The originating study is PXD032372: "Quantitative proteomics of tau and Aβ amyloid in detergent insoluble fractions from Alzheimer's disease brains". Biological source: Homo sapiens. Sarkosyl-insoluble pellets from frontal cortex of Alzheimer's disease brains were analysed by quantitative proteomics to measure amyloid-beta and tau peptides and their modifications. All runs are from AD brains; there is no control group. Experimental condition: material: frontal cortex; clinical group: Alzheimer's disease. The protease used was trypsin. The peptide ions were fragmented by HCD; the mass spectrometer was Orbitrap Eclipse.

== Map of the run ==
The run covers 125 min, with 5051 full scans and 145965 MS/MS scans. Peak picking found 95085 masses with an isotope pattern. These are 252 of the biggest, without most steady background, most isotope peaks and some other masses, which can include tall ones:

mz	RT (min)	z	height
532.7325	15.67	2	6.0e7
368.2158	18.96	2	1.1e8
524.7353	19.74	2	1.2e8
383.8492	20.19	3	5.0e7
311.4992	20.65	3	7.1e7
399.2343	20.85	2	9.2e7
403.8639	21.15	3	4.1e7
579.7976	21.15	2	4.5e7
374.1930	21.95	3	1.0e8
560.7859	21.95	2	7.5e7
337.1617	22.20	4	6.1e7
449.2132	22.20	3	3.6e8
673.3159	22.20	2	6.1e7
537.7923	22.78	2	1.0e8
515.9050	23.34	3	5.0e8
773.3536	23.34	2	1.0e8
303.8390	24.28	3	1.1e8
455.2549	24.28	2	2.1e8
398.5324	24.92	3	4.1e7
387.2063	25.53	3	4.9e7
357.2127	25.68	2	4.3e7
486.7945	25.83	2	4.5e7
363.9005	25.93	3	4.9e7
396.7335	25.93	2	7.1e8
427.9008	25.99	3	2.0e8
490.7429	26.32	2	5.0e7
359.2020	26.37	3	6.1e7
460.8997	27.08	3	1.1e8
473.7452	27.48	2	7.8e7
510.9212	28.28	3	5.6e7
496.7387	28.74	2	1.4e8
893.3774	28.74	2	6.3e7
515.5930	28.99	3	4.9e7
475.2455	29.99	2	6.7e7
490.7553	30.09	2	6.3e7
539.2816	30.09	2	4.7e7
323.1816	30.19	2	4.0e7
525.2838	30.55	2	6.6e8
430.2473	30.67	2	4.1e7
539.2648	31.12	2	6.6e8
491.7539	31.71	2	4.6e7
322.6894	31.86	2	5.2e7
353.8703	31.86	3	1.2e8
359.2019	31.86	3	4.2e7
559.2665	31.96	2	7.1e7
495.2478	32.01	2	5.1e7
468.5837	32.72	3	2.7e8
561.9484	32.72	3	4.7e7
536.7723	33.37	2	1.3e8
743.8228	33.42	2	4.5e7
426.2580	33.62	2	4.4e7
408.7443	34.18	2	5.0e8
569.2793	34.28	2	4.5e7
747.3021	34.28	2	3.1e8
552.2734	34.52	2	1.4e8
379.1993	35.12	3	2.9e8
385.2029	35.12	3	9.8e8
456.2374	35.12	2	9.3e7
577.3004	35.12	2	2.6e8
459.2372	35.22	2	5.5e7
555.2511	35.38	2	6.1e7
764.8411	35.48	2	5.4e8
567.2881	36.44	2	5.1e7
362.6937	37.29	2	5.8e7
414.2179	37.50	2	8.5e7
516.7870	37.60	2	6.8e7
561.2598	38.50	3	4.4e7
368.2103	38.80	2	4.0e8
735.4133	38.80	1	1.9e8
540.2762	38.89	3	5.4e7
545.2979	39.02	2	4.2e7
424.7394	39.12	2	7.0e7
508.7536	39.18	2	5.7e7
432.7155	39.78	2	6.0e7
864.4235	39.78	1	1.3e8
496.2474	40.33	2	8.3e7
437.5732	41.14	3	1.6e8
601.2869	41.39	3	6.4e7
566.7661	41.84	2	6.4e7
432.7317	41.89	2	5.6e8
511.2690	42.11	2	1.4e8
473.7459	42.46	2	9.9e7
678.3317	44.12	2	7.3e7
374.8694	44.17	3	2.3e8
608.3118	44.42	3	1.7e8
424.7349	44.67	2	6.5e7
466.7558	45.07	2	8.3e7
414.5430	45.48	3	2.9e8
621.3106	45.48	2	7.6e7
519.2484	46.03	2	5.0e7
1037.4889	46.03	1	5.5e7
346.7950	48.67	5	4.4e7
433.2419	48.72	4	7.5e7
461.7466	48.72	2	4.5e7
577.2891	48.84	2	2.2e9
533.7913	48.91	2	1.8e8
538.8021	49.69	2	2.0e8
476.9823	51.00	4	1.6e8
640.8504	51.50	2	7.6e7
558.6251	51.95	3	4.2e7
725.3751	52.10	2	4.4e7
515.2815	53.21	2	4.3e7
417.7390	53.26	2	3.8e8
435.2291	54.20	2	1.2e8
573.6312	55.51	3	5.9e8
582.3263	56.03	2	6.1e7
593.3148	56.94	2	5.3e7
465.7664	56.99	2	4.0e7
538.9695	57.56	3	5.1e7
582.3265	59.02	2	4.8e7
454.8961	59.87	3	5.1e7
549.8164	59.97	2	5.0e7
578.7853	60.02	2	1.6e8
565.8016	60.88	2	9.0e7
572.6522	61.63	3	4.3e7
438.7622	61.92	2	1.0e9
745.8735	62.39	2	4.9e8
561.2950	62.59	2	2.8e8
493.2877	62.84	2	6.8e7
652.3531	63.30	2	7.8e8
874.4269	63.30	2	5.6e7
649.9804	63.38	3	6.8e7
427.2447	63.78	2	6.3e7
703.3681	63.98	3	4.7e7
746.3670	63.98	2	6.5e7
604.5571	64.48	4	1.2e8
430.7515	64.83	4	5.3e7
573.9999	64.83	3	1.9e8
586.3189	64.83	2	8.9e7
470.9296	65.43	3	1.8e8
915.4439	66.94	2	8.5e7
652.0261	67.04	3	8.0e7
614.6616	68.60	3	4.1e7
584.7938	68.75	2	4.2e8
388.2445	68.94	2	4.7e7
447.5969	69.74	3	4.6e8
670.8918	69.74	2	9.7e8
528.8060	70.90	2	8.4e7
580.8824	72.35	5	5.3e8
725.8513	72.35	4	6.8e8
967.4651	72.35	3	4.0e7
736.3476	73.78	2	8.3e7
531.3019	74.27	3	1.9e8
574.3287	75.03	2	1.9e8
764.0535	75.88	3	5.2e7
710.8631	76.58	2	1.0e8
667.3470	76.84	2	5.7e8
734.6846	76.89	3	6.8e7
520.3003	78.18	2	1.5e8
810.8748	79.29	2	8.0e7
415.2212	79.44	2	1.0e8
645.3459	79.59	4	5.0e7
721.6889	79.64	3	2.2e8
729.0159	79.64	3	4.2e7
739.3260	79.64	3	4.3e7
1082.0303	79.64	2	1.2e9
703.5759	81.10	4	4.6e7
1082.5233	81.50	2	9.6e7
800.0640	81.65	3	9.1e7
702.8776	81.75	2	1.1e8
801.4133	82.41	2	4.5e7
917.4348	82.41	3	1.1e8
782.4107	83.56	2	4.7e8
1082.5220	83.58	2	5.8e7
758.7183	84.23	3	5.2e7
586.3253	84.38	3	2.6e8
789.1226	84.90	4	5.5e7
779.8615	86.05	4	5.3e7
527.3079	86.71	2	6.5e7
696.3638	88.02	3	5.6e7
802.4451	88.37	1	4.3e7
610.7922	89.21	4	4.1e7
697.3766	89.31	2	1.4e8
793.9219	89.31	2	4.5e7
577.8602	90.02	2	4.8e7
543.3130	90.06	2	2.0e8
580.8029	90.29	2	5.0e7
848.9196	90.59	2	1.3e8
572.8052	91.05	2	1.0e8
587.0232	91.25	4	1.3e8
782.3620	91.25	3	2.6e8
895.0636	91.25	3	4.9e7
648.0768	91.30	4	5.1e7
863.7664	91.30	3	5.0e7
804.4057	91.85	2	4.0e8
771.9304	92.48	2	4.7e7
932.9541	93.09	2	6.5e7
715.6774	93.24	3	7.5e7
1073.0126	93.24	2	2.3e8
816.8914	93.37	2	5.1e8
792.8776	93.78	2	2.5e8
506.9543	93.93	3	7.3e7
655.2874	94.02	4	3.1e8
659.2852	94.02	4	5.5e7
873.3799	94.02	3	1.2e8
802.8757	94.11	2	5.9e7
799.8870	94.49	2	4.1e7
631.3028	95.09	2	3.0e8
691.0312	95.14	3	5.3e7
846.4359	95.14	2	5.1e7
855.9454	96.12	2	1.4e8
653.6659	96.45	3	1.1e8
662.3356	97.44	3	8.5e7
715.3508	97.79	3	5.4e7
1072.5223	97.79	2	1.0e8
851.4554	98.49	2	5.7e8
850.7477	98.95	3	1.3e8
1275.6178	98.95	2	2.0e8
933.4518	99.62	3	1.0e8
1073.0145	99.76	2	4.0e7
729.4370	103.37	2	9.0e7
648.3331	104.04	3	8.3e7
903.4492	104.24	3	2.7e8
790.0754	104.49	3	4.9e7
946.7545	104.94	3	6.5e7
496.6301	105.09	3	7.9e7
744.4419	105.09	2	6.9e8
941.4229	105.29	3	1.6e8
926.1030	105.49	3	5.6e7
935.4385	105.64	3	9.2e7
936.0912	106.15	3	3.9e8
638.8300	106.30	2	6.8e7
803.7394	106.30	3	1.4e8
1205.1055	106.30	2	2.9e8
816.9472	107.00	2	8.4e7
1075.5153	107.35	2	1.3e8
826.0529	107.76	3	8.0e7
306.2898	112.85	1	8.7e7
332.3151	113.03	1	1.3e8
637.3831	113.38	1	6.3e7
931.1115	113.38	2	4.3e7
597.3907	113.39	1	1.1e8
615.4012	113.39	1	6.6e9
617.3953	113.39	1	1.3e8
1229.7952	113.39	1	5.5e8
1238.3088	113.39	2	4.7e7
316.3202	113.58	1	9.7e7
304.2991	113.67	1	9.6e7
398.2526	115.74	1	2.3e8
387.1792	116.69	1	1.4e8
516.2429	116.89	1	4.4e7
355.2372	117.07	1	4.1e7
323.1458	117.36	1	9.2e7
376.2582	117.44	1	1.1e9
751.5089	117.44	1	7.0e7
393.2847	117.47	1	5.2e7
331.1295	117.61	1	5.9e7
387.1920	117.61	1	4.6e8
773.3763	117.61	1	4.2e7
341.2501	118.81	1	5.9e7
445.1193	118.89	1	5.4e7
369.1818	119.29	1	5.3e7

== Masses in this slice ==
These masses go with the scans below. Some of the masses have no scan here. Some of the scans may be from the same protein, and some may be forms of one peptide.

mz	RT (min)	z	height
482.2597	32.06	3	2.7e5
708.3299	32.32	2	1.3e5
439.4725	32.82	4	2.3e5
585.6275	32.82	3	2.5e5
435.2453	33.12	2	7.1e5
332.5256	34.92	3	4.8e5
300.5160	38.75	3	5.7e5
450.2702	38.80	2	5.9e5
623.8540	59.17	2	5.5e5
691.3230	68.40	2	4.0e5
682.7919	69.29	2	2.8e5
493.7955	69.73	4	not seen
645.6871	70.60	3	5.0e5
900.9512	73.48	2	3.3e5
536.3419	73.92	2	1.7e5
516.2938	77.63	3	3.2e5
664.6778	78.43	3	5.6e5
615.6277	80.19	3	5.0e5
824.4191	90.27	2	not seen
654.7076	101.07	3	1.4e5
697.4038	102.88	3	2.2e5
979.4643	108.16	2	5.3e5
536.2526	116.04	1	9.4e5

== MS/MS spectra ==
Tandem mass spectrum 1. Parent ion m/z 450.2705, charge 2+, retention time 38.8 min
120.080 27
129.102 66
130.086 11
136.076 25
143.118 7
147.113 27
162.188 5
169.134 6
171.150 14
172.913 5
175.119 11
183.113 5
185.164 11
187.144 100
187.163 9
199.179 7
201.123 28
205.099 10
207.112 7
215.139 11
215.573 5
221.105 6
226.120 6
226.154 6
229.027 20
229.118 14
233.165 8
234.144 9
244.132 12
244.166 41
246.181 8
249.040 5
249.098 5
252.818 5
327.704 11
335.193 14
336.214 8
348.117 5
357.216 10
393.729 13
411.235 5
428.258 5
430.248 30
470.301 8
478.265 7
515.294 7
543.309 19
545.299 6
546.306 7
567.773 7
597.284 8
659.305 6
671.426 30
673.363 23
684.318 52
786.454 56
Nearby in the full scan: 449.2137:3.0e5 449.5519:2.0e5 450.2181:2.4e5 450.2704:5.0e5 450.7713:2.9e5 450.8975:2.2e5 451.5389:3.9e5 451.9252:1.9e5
Ion assignments: 147.11 -> y1, 244.17 -> y2, 430.25 -> y3, 671.43 -> y5, 336.21 -> y5^2+, 786.45 -> y6, 393.73 -> y6^2+, 229.12 -> b2, 357.22 -> b3, 470.30 -> b4, 129.10 -> y1-H2O, 130.09 -> y1-NH3, 226.15 -> y2-H2O, 327.70 -> y5-NH3^2+, 201.12 -> a2
Ranked matches:
- LDKIWPK - 0.50
- IDKIWPK - 0.50

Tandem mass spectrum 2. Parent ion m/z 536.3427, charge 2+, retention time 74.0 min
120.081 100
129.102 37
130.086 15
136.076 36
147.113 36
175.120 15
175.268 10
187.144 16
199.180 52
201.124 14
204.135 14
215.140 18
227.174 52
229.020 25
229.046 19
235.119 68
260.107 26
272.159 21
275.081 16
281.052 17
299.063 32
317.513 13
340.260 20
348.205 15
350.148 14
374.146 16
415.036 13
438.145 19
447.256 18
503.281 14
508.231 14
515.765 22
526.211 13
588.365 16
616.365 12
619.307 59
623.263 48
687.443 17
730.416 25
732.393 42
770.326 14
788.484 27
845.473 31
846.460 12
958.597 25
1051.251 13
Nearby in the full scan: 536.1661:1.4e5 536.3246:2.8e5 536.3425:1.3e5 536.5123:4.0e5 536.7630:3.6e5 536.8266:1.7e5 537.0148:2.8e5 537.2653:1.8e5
Ion assignments: nothing assigned
Ranked matches: no peptide assigned

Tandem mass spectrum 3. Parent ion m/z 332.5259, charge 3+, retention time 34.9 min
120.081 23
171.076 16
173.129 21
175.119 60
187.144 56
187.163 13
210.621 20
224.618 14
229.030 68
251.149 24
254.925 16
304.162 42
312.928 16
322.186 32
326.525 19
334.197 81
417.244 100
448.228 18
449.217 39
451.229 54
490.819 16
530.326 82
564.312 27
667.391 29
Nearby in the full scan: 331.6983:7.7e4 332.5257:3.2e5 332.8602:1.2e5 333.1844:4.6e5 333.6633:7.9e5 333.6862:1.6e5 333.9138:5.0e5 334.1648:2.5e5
Ion assignments: 175.12 -> y1, 304.16 -> y2, 417.24 -> y3, 530.33 -> y4, 667.39 -> y5, 334.20 -> y5^2+, 448.23 -> b4-H2O, 449.22 -> b4-NH3, 224.62 -> b4-H2O^2+, 326.53 -> precursor-H2O^3+, 251.15 -> internal IH
Ranked matches:
- QSIHILER - 0.99

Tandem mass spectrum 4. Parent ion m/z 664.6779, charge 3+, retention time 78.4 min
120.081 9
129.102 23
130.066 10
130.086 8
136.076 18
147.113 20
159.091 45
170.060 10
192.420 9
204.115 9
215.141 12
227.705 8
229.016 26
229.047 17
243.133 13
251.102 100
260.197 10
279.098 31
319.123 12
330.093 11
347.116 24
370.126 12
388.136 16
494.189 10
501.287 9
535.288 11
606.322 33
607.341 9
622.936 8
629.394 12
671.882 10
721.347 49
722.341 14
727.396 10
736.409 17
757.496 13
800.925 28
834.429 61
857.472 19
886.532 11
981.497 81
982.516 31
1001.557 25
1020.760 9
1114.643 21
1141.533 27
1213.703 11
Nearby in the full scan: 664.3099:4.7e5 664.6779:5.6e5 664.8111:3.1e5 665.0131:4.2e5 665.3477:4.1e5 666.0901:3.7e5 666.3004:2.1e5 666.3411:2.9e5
Ion assignments: 147.11 -> y1, 260.20 -> y2, 629.39 -> y6, 757.50 -> y7, 886.53 -> y8, 1001.56 -> y9, 501.29 -> y9^2+, 1114.64 -> y10, 1213.70 -> y11, 671.88 -> y12^2+, 736.41 -> y13^2+, 800.93 -> y14^2+, 857.47 -> y15^2+, 279.10 -> b2, 129.10 -> y1-H2O, 130.09 -> y1-NH3, 727.40 -> y13-H2O^2+, 251.10 -> a2, 370.13 -> internal EEE-H2O, 388.14 -> internal EEE, 136.08 -> immonium Y
Ranked matches:
- DYIEEEVIDEKGNVVLK - 0.99

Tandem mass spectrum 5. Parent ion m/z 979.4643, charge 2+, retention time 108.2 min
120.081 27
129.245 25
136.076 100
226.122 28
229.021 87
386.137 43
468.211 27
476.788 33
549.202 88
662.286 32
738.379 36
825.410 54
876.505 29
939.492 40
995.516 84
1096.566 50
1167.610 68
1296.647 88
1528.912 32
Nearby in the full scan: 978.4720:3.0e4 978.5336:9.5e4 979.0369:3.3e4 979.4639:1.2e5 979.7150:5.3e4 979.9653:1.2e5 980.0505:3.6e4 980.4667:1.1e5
Ion assignments: 738.38 -> y6, 825.41 -> y7, 995.52 -> y9, 1096.57 -> y10, 1167.61 -> y11, 1296.65 -> y12, 386.14 -> b3, 549.20 -> b4, 662.29 -> b5, 136.08 -> immonium Y
Ranked matches:
- C[Pyro-carbamidomethyl]IEYIEATGLSTEGIYR - 0.70

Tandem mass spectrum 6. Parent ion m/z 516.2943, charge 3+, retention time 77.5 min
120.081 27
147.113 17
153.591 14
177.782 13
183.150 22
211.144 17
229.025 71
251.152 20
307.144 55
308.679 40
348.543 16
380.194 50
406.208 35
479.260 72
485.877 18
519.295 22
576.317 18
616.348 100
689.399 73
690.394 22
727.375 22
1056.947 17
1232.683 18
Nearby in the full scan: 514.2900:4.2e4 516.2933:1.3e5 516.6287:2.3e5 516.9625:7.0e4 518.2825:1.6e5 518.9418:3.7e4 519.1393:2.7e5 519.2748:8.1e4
Ion assignments: 147.11 -> y1, 307.14 -> y2, 406.21 -> y3, 519.30 -> y4, 616.35 -> y5, 308.68 -> y5^2+, 251.15 -> b2, 380.19 -> b3, 479.26 -> b4, 576.32 -> b5, 689.40 -> b6, 727.38 -> y6-H2O, 183.15 -> internal PL-CO, 211.14 -> internal PL
Ranked matches:
- IHEVPLLEPLVC[Carbamidomethyl]K - 0.99

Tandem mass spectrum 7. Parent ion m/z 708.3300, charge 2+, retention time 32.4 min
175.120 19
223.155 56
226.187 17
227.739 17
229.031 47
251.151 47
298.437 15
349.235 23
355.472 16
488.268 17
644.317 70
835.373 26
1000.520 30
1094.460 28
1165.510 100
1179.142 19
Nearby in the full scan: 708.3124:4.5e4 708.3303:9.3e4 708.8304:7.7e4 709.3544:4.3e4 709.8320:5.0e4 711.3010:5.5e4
Ion assignments: 175.12 -> y1, 835.37 -> y7, 1165.51 -> y10, 251.15 -> b2, 223.16 -> a2
Ranked matches:
- HLAC[Carbamidomethyl]VSQDGC[Carbamidomethyl]LR - 0.90

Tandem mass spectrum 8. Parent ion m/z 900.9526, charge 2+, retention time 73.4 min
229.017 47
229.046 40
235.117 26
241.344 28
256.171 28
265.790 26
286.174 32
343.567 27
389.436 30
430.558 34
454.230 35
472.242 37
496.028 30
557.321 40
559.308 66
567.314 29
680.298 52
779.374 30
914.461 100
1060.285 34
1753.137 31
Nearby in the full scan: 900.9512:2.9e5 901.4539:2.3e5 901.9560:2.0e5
Ion assignments: 559.31 -> y6, 914.46 -> y10, 286.17 -> b3, 472.24 -> b5, 454.23 -> b5-H2O, 567.31 -> b6-H2O
Ranked matches:
- SVVEGISSQPGNSPSGTVV - 0.60

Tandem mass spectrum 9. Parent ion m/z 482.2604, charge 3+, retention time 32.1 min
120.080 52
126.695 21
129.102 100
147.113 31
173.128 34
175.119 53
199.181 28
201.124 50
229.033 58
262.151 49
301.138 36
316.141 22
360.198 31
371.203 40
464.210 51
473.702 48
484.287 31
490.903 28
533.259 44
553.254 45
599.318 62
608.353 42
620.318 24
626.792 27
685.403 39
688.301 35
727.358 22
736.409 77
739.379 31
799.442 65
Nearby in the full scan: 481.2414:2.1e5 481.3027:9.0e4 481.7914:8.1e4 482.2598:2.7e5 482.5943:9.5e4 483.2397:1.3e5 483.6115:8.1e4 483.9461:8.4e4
Ion assignments: 147.11 -> y1, 371.20 -> y3, 484.29 -> y4, 599.32 -> y5, 799.44 -> y7, 533.26 -> b5, 129.10 -> y1-H2O
Ranked matches:
- KTESSLSLDIHSK - 0.99

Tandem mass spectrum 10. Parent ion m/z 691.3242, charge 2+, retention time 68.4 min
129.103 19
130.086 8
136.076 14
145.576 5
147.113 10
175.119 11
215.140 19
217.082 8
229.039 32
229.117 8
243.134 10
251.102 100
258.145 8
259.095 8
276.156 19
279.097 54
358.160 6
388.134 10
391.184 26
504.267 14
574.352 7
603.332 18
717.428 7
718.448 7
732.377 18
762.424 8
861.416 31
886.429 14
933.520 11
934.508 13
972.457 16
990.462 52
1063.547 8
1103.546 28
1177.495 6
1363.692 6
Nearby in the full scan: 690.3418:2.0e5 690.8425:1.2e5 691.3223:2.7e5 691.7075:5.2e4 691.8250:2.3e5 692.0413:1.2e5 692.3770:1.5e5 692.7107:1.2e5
Relative to scan 4, the neutral mass is about 610.38 Da lighter. Shared peaks include scan 4's b2 and y1. Shifted by that mass: scan 4's y8 to 276.16 (y2 here), y9 to 391.18 (y3 here), y10 to 504.27 (y4 here), y11 to 603.33 (y5 here).
Ion assignments: 147.11 -> y1, 276.16 -> y2, 391.18 -> y3, 504.27 -> y4, 603.33 -> y5, 732.38 -> y6, 861.42 -> y7, 990.46 -> y8, 1103.55 -> y9, 279.10 -> b2, 129.10 -> y1-H2O, 130.09 -> y1-NH3, 258.15 -> y2-H2O, 972.46 -> y8-H2O, 251.10 -> a2, 215.14 -> internal IE-CO, 229.12 -> internal EV, 243.13 -> internal IE, 358.16 -> internal EEV, 388.13 -> internal EEE, 136.08 -> immonium Y
Ranked matches:
- DYIEEEVIDEK - 0.99

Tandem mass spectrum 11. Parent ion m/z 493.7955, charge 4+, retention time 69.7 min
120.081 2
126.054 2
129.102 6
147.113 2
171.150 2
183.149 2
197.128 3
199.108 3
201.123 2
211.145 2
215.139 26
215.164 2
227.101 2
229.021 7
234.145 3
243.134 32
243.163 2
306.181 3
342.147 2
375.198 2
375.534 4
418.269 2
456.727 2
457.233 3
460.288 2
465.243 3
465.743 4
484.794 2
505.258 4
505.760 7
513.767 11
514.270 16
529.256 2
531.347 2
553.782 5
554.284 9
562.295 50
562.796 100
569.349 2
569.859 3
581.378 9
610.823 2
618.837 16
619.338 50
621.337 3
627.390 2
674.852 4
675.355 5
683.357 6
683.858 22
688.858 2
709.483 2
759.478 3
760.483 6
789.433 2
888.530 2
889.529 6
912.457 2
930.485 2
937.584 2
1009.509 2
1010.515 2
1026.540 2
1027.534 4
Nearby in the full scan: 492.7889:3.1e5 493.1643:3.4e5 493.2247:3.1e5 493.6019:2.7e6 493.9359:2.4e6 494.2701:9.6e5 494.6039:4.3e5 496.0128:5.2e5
Ion assignments: 581.38 -> y5, 709.48 -> y6, 937.58 -> y8, 569.35 -> y10^2+, 460.29 -> y8-H2O^2+, 621.34 -> b6-H2O
Ranked matches:
- TSLHSIPVTVEVKPVLPR - 0.60

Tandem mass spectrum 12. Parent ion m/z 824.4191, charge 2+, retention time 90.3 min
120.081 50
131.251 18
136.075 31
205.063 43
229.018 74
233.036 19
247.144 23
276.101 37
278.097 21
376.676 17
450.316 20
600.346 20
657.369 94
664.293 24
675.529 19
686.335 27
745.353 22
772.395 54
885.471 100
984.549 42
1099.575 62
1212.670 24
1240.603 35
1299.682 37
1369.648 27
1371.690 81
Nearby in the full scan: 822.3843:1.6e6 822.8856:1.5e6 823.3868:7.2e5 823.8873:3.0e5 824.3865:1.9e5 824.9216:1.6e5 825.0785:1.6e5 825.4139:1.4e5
Ion assignments: 600.35 -> y5, 657.37 -> y6, 772.40 -> y7, 885.47 -> y8, 984.55 -> y9, 1099.58 -> y10, 1299.68 -> y12, 664.29 -> b7, 745.35 -> b8-H2O, 120.08 -> immonium F
Ranked matches:
- GSGFSLDVIDGPISQR - 0.99

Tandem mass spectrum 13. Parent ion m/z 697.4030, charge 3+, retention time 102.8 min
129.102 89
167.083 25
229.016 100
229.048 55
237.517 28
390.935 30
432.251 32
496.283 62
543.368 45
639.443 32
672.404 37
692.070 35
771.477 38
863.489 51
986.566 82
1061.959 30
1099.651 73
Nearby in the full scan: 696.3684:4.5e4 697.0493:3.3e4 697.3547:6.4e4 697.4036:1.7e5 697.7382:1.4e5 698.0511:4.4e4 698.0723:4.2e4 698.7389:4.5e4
Ion assignments: 543.37 -> y5, 672.40 -> y6, 771.48 -> y7, 986.57 -> y9, 1099.65 -> y10, 863.49 -> b7, 432.25 -> b7^2+, 496.28 -> b8^2+
Ranked matches:
- KLEEIIHQITNVEALIAR - 0.90

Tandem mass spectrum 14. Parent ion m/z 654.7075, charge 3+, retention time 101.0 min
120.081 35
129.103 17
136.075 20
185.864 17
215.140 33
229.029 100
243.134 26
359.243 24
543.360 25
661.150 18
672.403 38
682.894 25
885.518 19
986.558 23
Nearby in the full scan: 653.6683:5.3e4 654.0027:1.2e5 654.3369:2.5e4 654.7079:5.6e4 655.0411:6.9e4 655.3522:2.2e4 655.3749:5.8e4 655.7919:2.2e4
Compared with scan 13, this peptide measures about 128.09 Da lighter. Shared peaks include scan 13's y5, y6 and y9.
Ion assignments: 359.24 -> y3, 543.36 -> y5, 672.40 -> y6, 885.52 -> y8, 986.56 -> y9, 682.89 -> y12^2+, 243.13 -> b2, 215.14 -> a2
Ranked matches:
- LEEIIHQITNVEALIAR - 0.90

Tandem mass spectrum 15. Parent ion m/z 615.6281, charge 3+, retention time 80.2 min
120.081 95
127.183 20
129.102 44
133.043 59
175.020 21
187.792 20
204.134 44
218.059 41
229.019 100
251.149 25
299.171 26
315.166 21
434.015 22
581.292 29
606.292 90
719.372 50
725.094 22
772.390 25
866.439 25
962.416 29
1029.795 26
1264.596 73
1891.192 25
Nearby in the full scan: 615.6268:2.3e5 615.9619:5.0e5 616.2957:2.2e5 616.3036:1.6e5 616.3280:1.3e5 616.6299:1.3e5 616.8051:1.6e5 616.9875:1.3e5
Ion assignments: 204.13 -> y2, 606.29 -> y5, 719.37 -> y6, 866.44 -> y7, 1264.60 -> y11, 218.06 -> b2, 581.29 -> b5, 129.10 -> y1-H2O, 315.17 -> y3-H2O, 133.04 -> a1, 251.15 -> internal LH, 120.08 -> immonium F
Ranked matches:
- C[Carbamidomethyl]GILHPGEDFLC[Carbamidomethyl]LEGK - 0.45
- C[Carbamidomethyl]GIIHPGEDFLC[Carbamidomethyl]LEGK - 0.45

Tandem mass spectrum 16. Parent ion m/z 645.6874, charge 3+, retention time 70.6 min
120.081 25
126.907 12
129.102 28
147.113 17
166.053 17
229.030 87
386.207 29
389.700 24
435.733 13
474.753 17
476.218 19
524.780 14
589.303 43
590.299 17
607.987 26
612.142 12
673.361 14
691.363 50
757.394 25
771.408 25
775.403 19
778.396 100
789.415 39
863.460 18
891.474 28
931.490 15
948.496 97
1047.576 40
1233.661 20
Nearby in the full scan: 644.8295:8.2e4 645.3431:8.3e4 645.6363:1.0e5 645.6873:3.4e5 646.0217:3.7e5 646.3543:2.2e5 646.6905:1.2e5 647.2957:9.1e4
Ion assignments: 147.11 -> y1, 691.36 -> y6, 778.40 -> y7, 389.70 -> y7^2+, 891.47 -> y8, 948.50 -> y9, 474.75 -> y9^2+, 1047.58 -> y10, 1233.66 -> y12, 607.99 -> y17^3+, 589.30 -> b5, 789.42 -> b7, 129.10 -> y1-H2O, 673.36 -> y6-H2O, 931.49 -> y9-NH3, 771.41 -> b7-H2O
Ranked matches:
- IPTYNISVVGLSGTEKEK - 0.99

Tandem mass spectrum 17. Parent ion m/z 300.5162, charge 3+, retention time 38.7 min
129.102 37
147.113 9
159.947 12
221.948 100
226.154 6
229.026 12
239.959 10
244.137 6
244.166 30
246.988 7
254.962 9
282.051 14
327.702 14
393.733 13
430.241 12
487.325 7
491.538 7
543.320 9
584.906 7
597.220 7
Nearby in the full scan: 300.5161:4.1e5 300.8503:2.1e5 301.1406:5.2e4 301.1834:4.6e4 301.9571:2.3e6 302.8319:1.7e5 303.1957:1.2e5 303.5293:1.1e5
Ion assignments: 147.11 -> y1, 244.17 -> y2, 430.24 -> y3, 543.32 -> y4, 393.73 -> y6^2+, 129.10 -> y1-H2O, 226.15 -> y2-H2O, 327.70 -> y5-NH3^2+
Ranked matches:
- LDKIWPK - 0.50
- IDKIWPK - 0.50

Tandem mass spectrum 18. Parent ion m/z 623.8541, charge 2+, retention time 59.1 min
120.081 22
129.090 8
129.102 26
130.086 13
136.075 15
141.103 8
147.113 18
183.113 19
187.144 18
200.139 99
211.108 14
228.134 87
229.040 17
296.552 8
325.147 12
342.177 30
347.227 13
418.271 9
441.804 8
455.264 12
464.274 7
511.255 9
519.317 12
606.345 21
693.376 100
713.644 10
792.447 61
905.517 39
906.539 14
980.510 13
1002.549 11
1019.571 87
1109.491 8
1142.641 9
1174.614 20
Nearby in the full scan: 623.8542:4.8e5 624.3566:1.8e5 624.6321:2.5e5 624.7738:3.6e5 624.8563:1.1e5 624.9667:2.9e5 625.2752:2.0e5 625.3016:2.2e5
Ion assignments: 147.11 -> y1, 347.23 -> y3, 418.27 -> y4, 519.32 -> y5, 606.35 -> y6, 693.38 -> y7, 792.45 -> y8, 1019.57 -> y10, 228.13 -> b2, 342.18 -> b3, 455.26 -> b4, 129.10 -> y1-H2O, 130.09 -> y1-NH3, 1002.55 -> y10-NH3, 211.11 -> b2-NH3, 325.15 -> b3-NH3, 200.14 -> a2
Ranked matches:
- NLNLVSSTASIK - 0.99

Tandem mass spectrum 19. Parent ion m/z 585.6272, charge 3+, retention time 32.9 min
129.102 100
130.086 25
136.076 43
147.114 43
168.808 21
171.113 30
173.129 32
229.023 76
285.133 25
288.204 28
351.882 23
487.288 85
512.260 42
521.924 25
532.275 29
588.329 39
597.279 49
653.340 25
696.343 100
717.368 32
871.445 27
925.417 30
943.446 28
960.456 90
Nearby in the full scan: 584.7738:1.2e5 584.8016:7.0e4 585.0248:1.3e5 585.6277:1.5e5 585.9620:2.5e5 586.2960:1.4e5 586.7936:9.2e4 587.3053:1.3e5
Ion assignments: 147.11 -> y1, 487.29 -> y4, 588.33 -> y5, 717.37 -> y6, 960.46 -> y8, 597.28 -> b5, 696.34 -> b6, 129.10 -> y1-H2O, 130.09 -> y1-NH3, 943.45 -> y8-NH3, 285.13 -> internal HF, 512.26 -> internal HFQV
Ranked matches:
- SPHFQVVNEETPKDK - 0.99

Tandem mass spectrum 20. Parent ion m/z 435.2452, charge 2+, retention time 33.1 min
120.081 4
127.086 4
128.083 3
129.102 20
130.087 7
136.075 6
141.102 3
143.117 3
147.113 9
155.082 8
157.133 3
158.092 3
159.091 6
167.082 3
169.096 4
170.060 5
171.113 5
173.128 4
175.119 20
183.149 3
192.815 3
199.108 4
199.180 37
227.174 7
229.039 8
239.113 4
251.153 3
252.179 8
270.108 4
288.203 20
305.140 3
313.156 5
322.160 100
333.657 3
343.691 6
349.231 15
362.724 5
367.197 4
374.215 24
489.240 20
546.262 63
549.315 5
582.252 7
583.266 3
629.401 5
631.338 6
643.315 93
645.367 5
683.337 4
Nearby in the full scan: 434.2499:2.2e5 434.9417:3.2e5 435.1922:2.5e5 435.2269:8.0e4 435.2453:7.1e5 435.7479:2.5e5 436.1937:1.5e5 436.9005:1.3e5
Ion assignments: 175.12 -> y1, 374.22 -> y4, 489.24 -> y5, 546.26 -> y6, 643.32 -> y7, 322.16 -> y7^2+, 227.17 -> b2, 158.09 -> y1-NH3, 313.16 -> y7-H2O^2+, 199.18 -> a2, 127.09 -> internal PG-CO, 155.08 -> internal PG, 270.11 -> internal PGD
Ranked matches:
- LLPGDGAAR - 0.99

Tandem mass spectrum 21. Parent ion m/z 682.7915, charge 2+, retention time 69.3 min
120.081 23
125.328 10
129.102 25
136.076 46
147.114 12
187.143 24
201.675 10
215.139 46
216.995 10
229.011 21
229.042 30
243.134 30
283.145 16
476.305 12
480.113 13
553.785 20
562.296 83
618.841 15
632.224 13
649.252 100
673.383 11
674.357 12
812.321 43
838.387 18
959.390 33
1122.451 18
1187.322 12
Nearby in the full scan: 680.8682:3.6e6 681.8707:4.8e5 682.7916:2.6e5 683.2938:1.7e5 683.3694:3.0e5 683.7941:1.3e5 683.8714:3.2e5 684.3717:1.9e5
Ion assignments: 649.25 -> y5, 812.32 -> y6, 959.39 -> y7, 1122.45 -> y8, 243.13 -> b2, 632.22 -> y5-NH3, 215.14 -> a2, 120.08 -> immonium F, 136.08 -> immonium Y
Ranked matches:
- ELYFYPGC[Carbamidomethyl]C[Carbamidomethyl]R - 0.90

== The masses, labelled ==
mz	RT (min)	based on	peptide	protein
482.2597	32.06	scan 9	KTESSLSLDIHSK	SIPA1L1
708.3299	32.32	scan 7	HLAC[Carbamidomethyl]VSQDGC[Carbamidomethyl]LR	DMWD
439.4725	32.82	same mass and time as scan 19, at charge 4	SPHFQVVNEETPKDK	RABGAP1
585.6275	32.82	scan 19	SPHFQVVNEETPKDK	RABGAP1
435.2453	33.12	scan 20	LLPGDGAAR	DMWD
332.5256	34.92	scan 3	QSIHILER	OSBPL6
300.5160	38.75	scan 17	LDKIWPK (I or L uncertain)	ATP2B1 (or a close relative)
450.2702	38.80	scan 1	LDKIWPK (I or L uncertain)	ATP2B1 (or a close relative)
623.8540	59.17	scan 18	NLNLVSSTASIK	ARHGAP35
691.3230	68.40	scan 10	DYIEEEVIDEK	RAB3GAP1
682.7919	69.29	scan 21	ELYFYPGC[Carbamidomethyl]C[Carbamidomethyl]R	DMWD
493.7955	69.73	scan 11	TSLHSIPVTVEVKPVLPR (uncertain)	HDAC5, if the peptide is right
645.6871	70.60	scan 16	IPTYNISVVGLSGTEKEK	ARHGAP35
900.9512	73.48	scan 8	SVVEGISSQPGNSPSGTVV (uncertain)	DMWD, if the peptide is right
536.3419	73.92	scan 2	not assigned	-
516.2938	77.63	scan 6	IHEVPLLEPLVC[Carbamidomethyl]K	DMWD
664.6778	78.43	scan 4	DYIEEEVIDEKGNVVLK	RAB3GAP1
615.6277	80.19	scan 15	C[Carbamidomethyl]GILHPGEDFLC[Carbamidomethyl]LEGK (I or L uncertain)	ATP2B1 (or a close relative)
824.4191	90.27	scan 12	GSGFSLDVIDGPISQR	SIPA1L1
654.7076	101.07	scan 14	LEEIIHQITNVEALIAR	RAB3GAP1
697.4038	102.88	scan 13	KLEEIIHQITNVEALIAR	RAB3GAP1
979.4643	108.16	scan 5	C[Pyro-carbamidomethyl]IEYIEATGLSTEGIYR (uncertain)	ARHGAP35, if the peptide is right
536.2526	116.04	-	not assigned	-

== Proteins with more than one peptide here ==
- Scans 1, 15 and 17: 2 peptides of Plasma membrane calcium-transporting ATPase 1 (ATP2B1, P20020). These scans cover residues 722-737 and 755-761 of its 1220 residues. Each could also come from a close relative.
- Scans 4, 10, 13 and 14: 4 peptides of Rab3 GTPase-activating protein catalytic subunit (RAB3GAP1, Q15042). These scans cover residues 706-722 and 828-845 of its 981 residues.
- Scans 6, 7, 20 and 21: 4 peptides of Dystrophia myotonica WD repeat-containing protein (DMWD, Q09019). These scans cover residues 35-43, 133-142, 298-309 and 587-599 of its 674 residues. Scan 8 may belong here too.
- Scans 9 and 12: 2 peptides of Signal-induced proliferation-associated 1-like protein 1 (SIPA1L1, O43166). These scans cover residues 254-269 and 1387-1399 of its 1804 residues.
- Scans 16 and 18: 2 peptides of Rho GTPase-activating protein 35 (ARHGAP35, Q9NRY4). These scans cover residues 11-28 and 764-775 of its 1499 residues. Scan 5 may belong here too.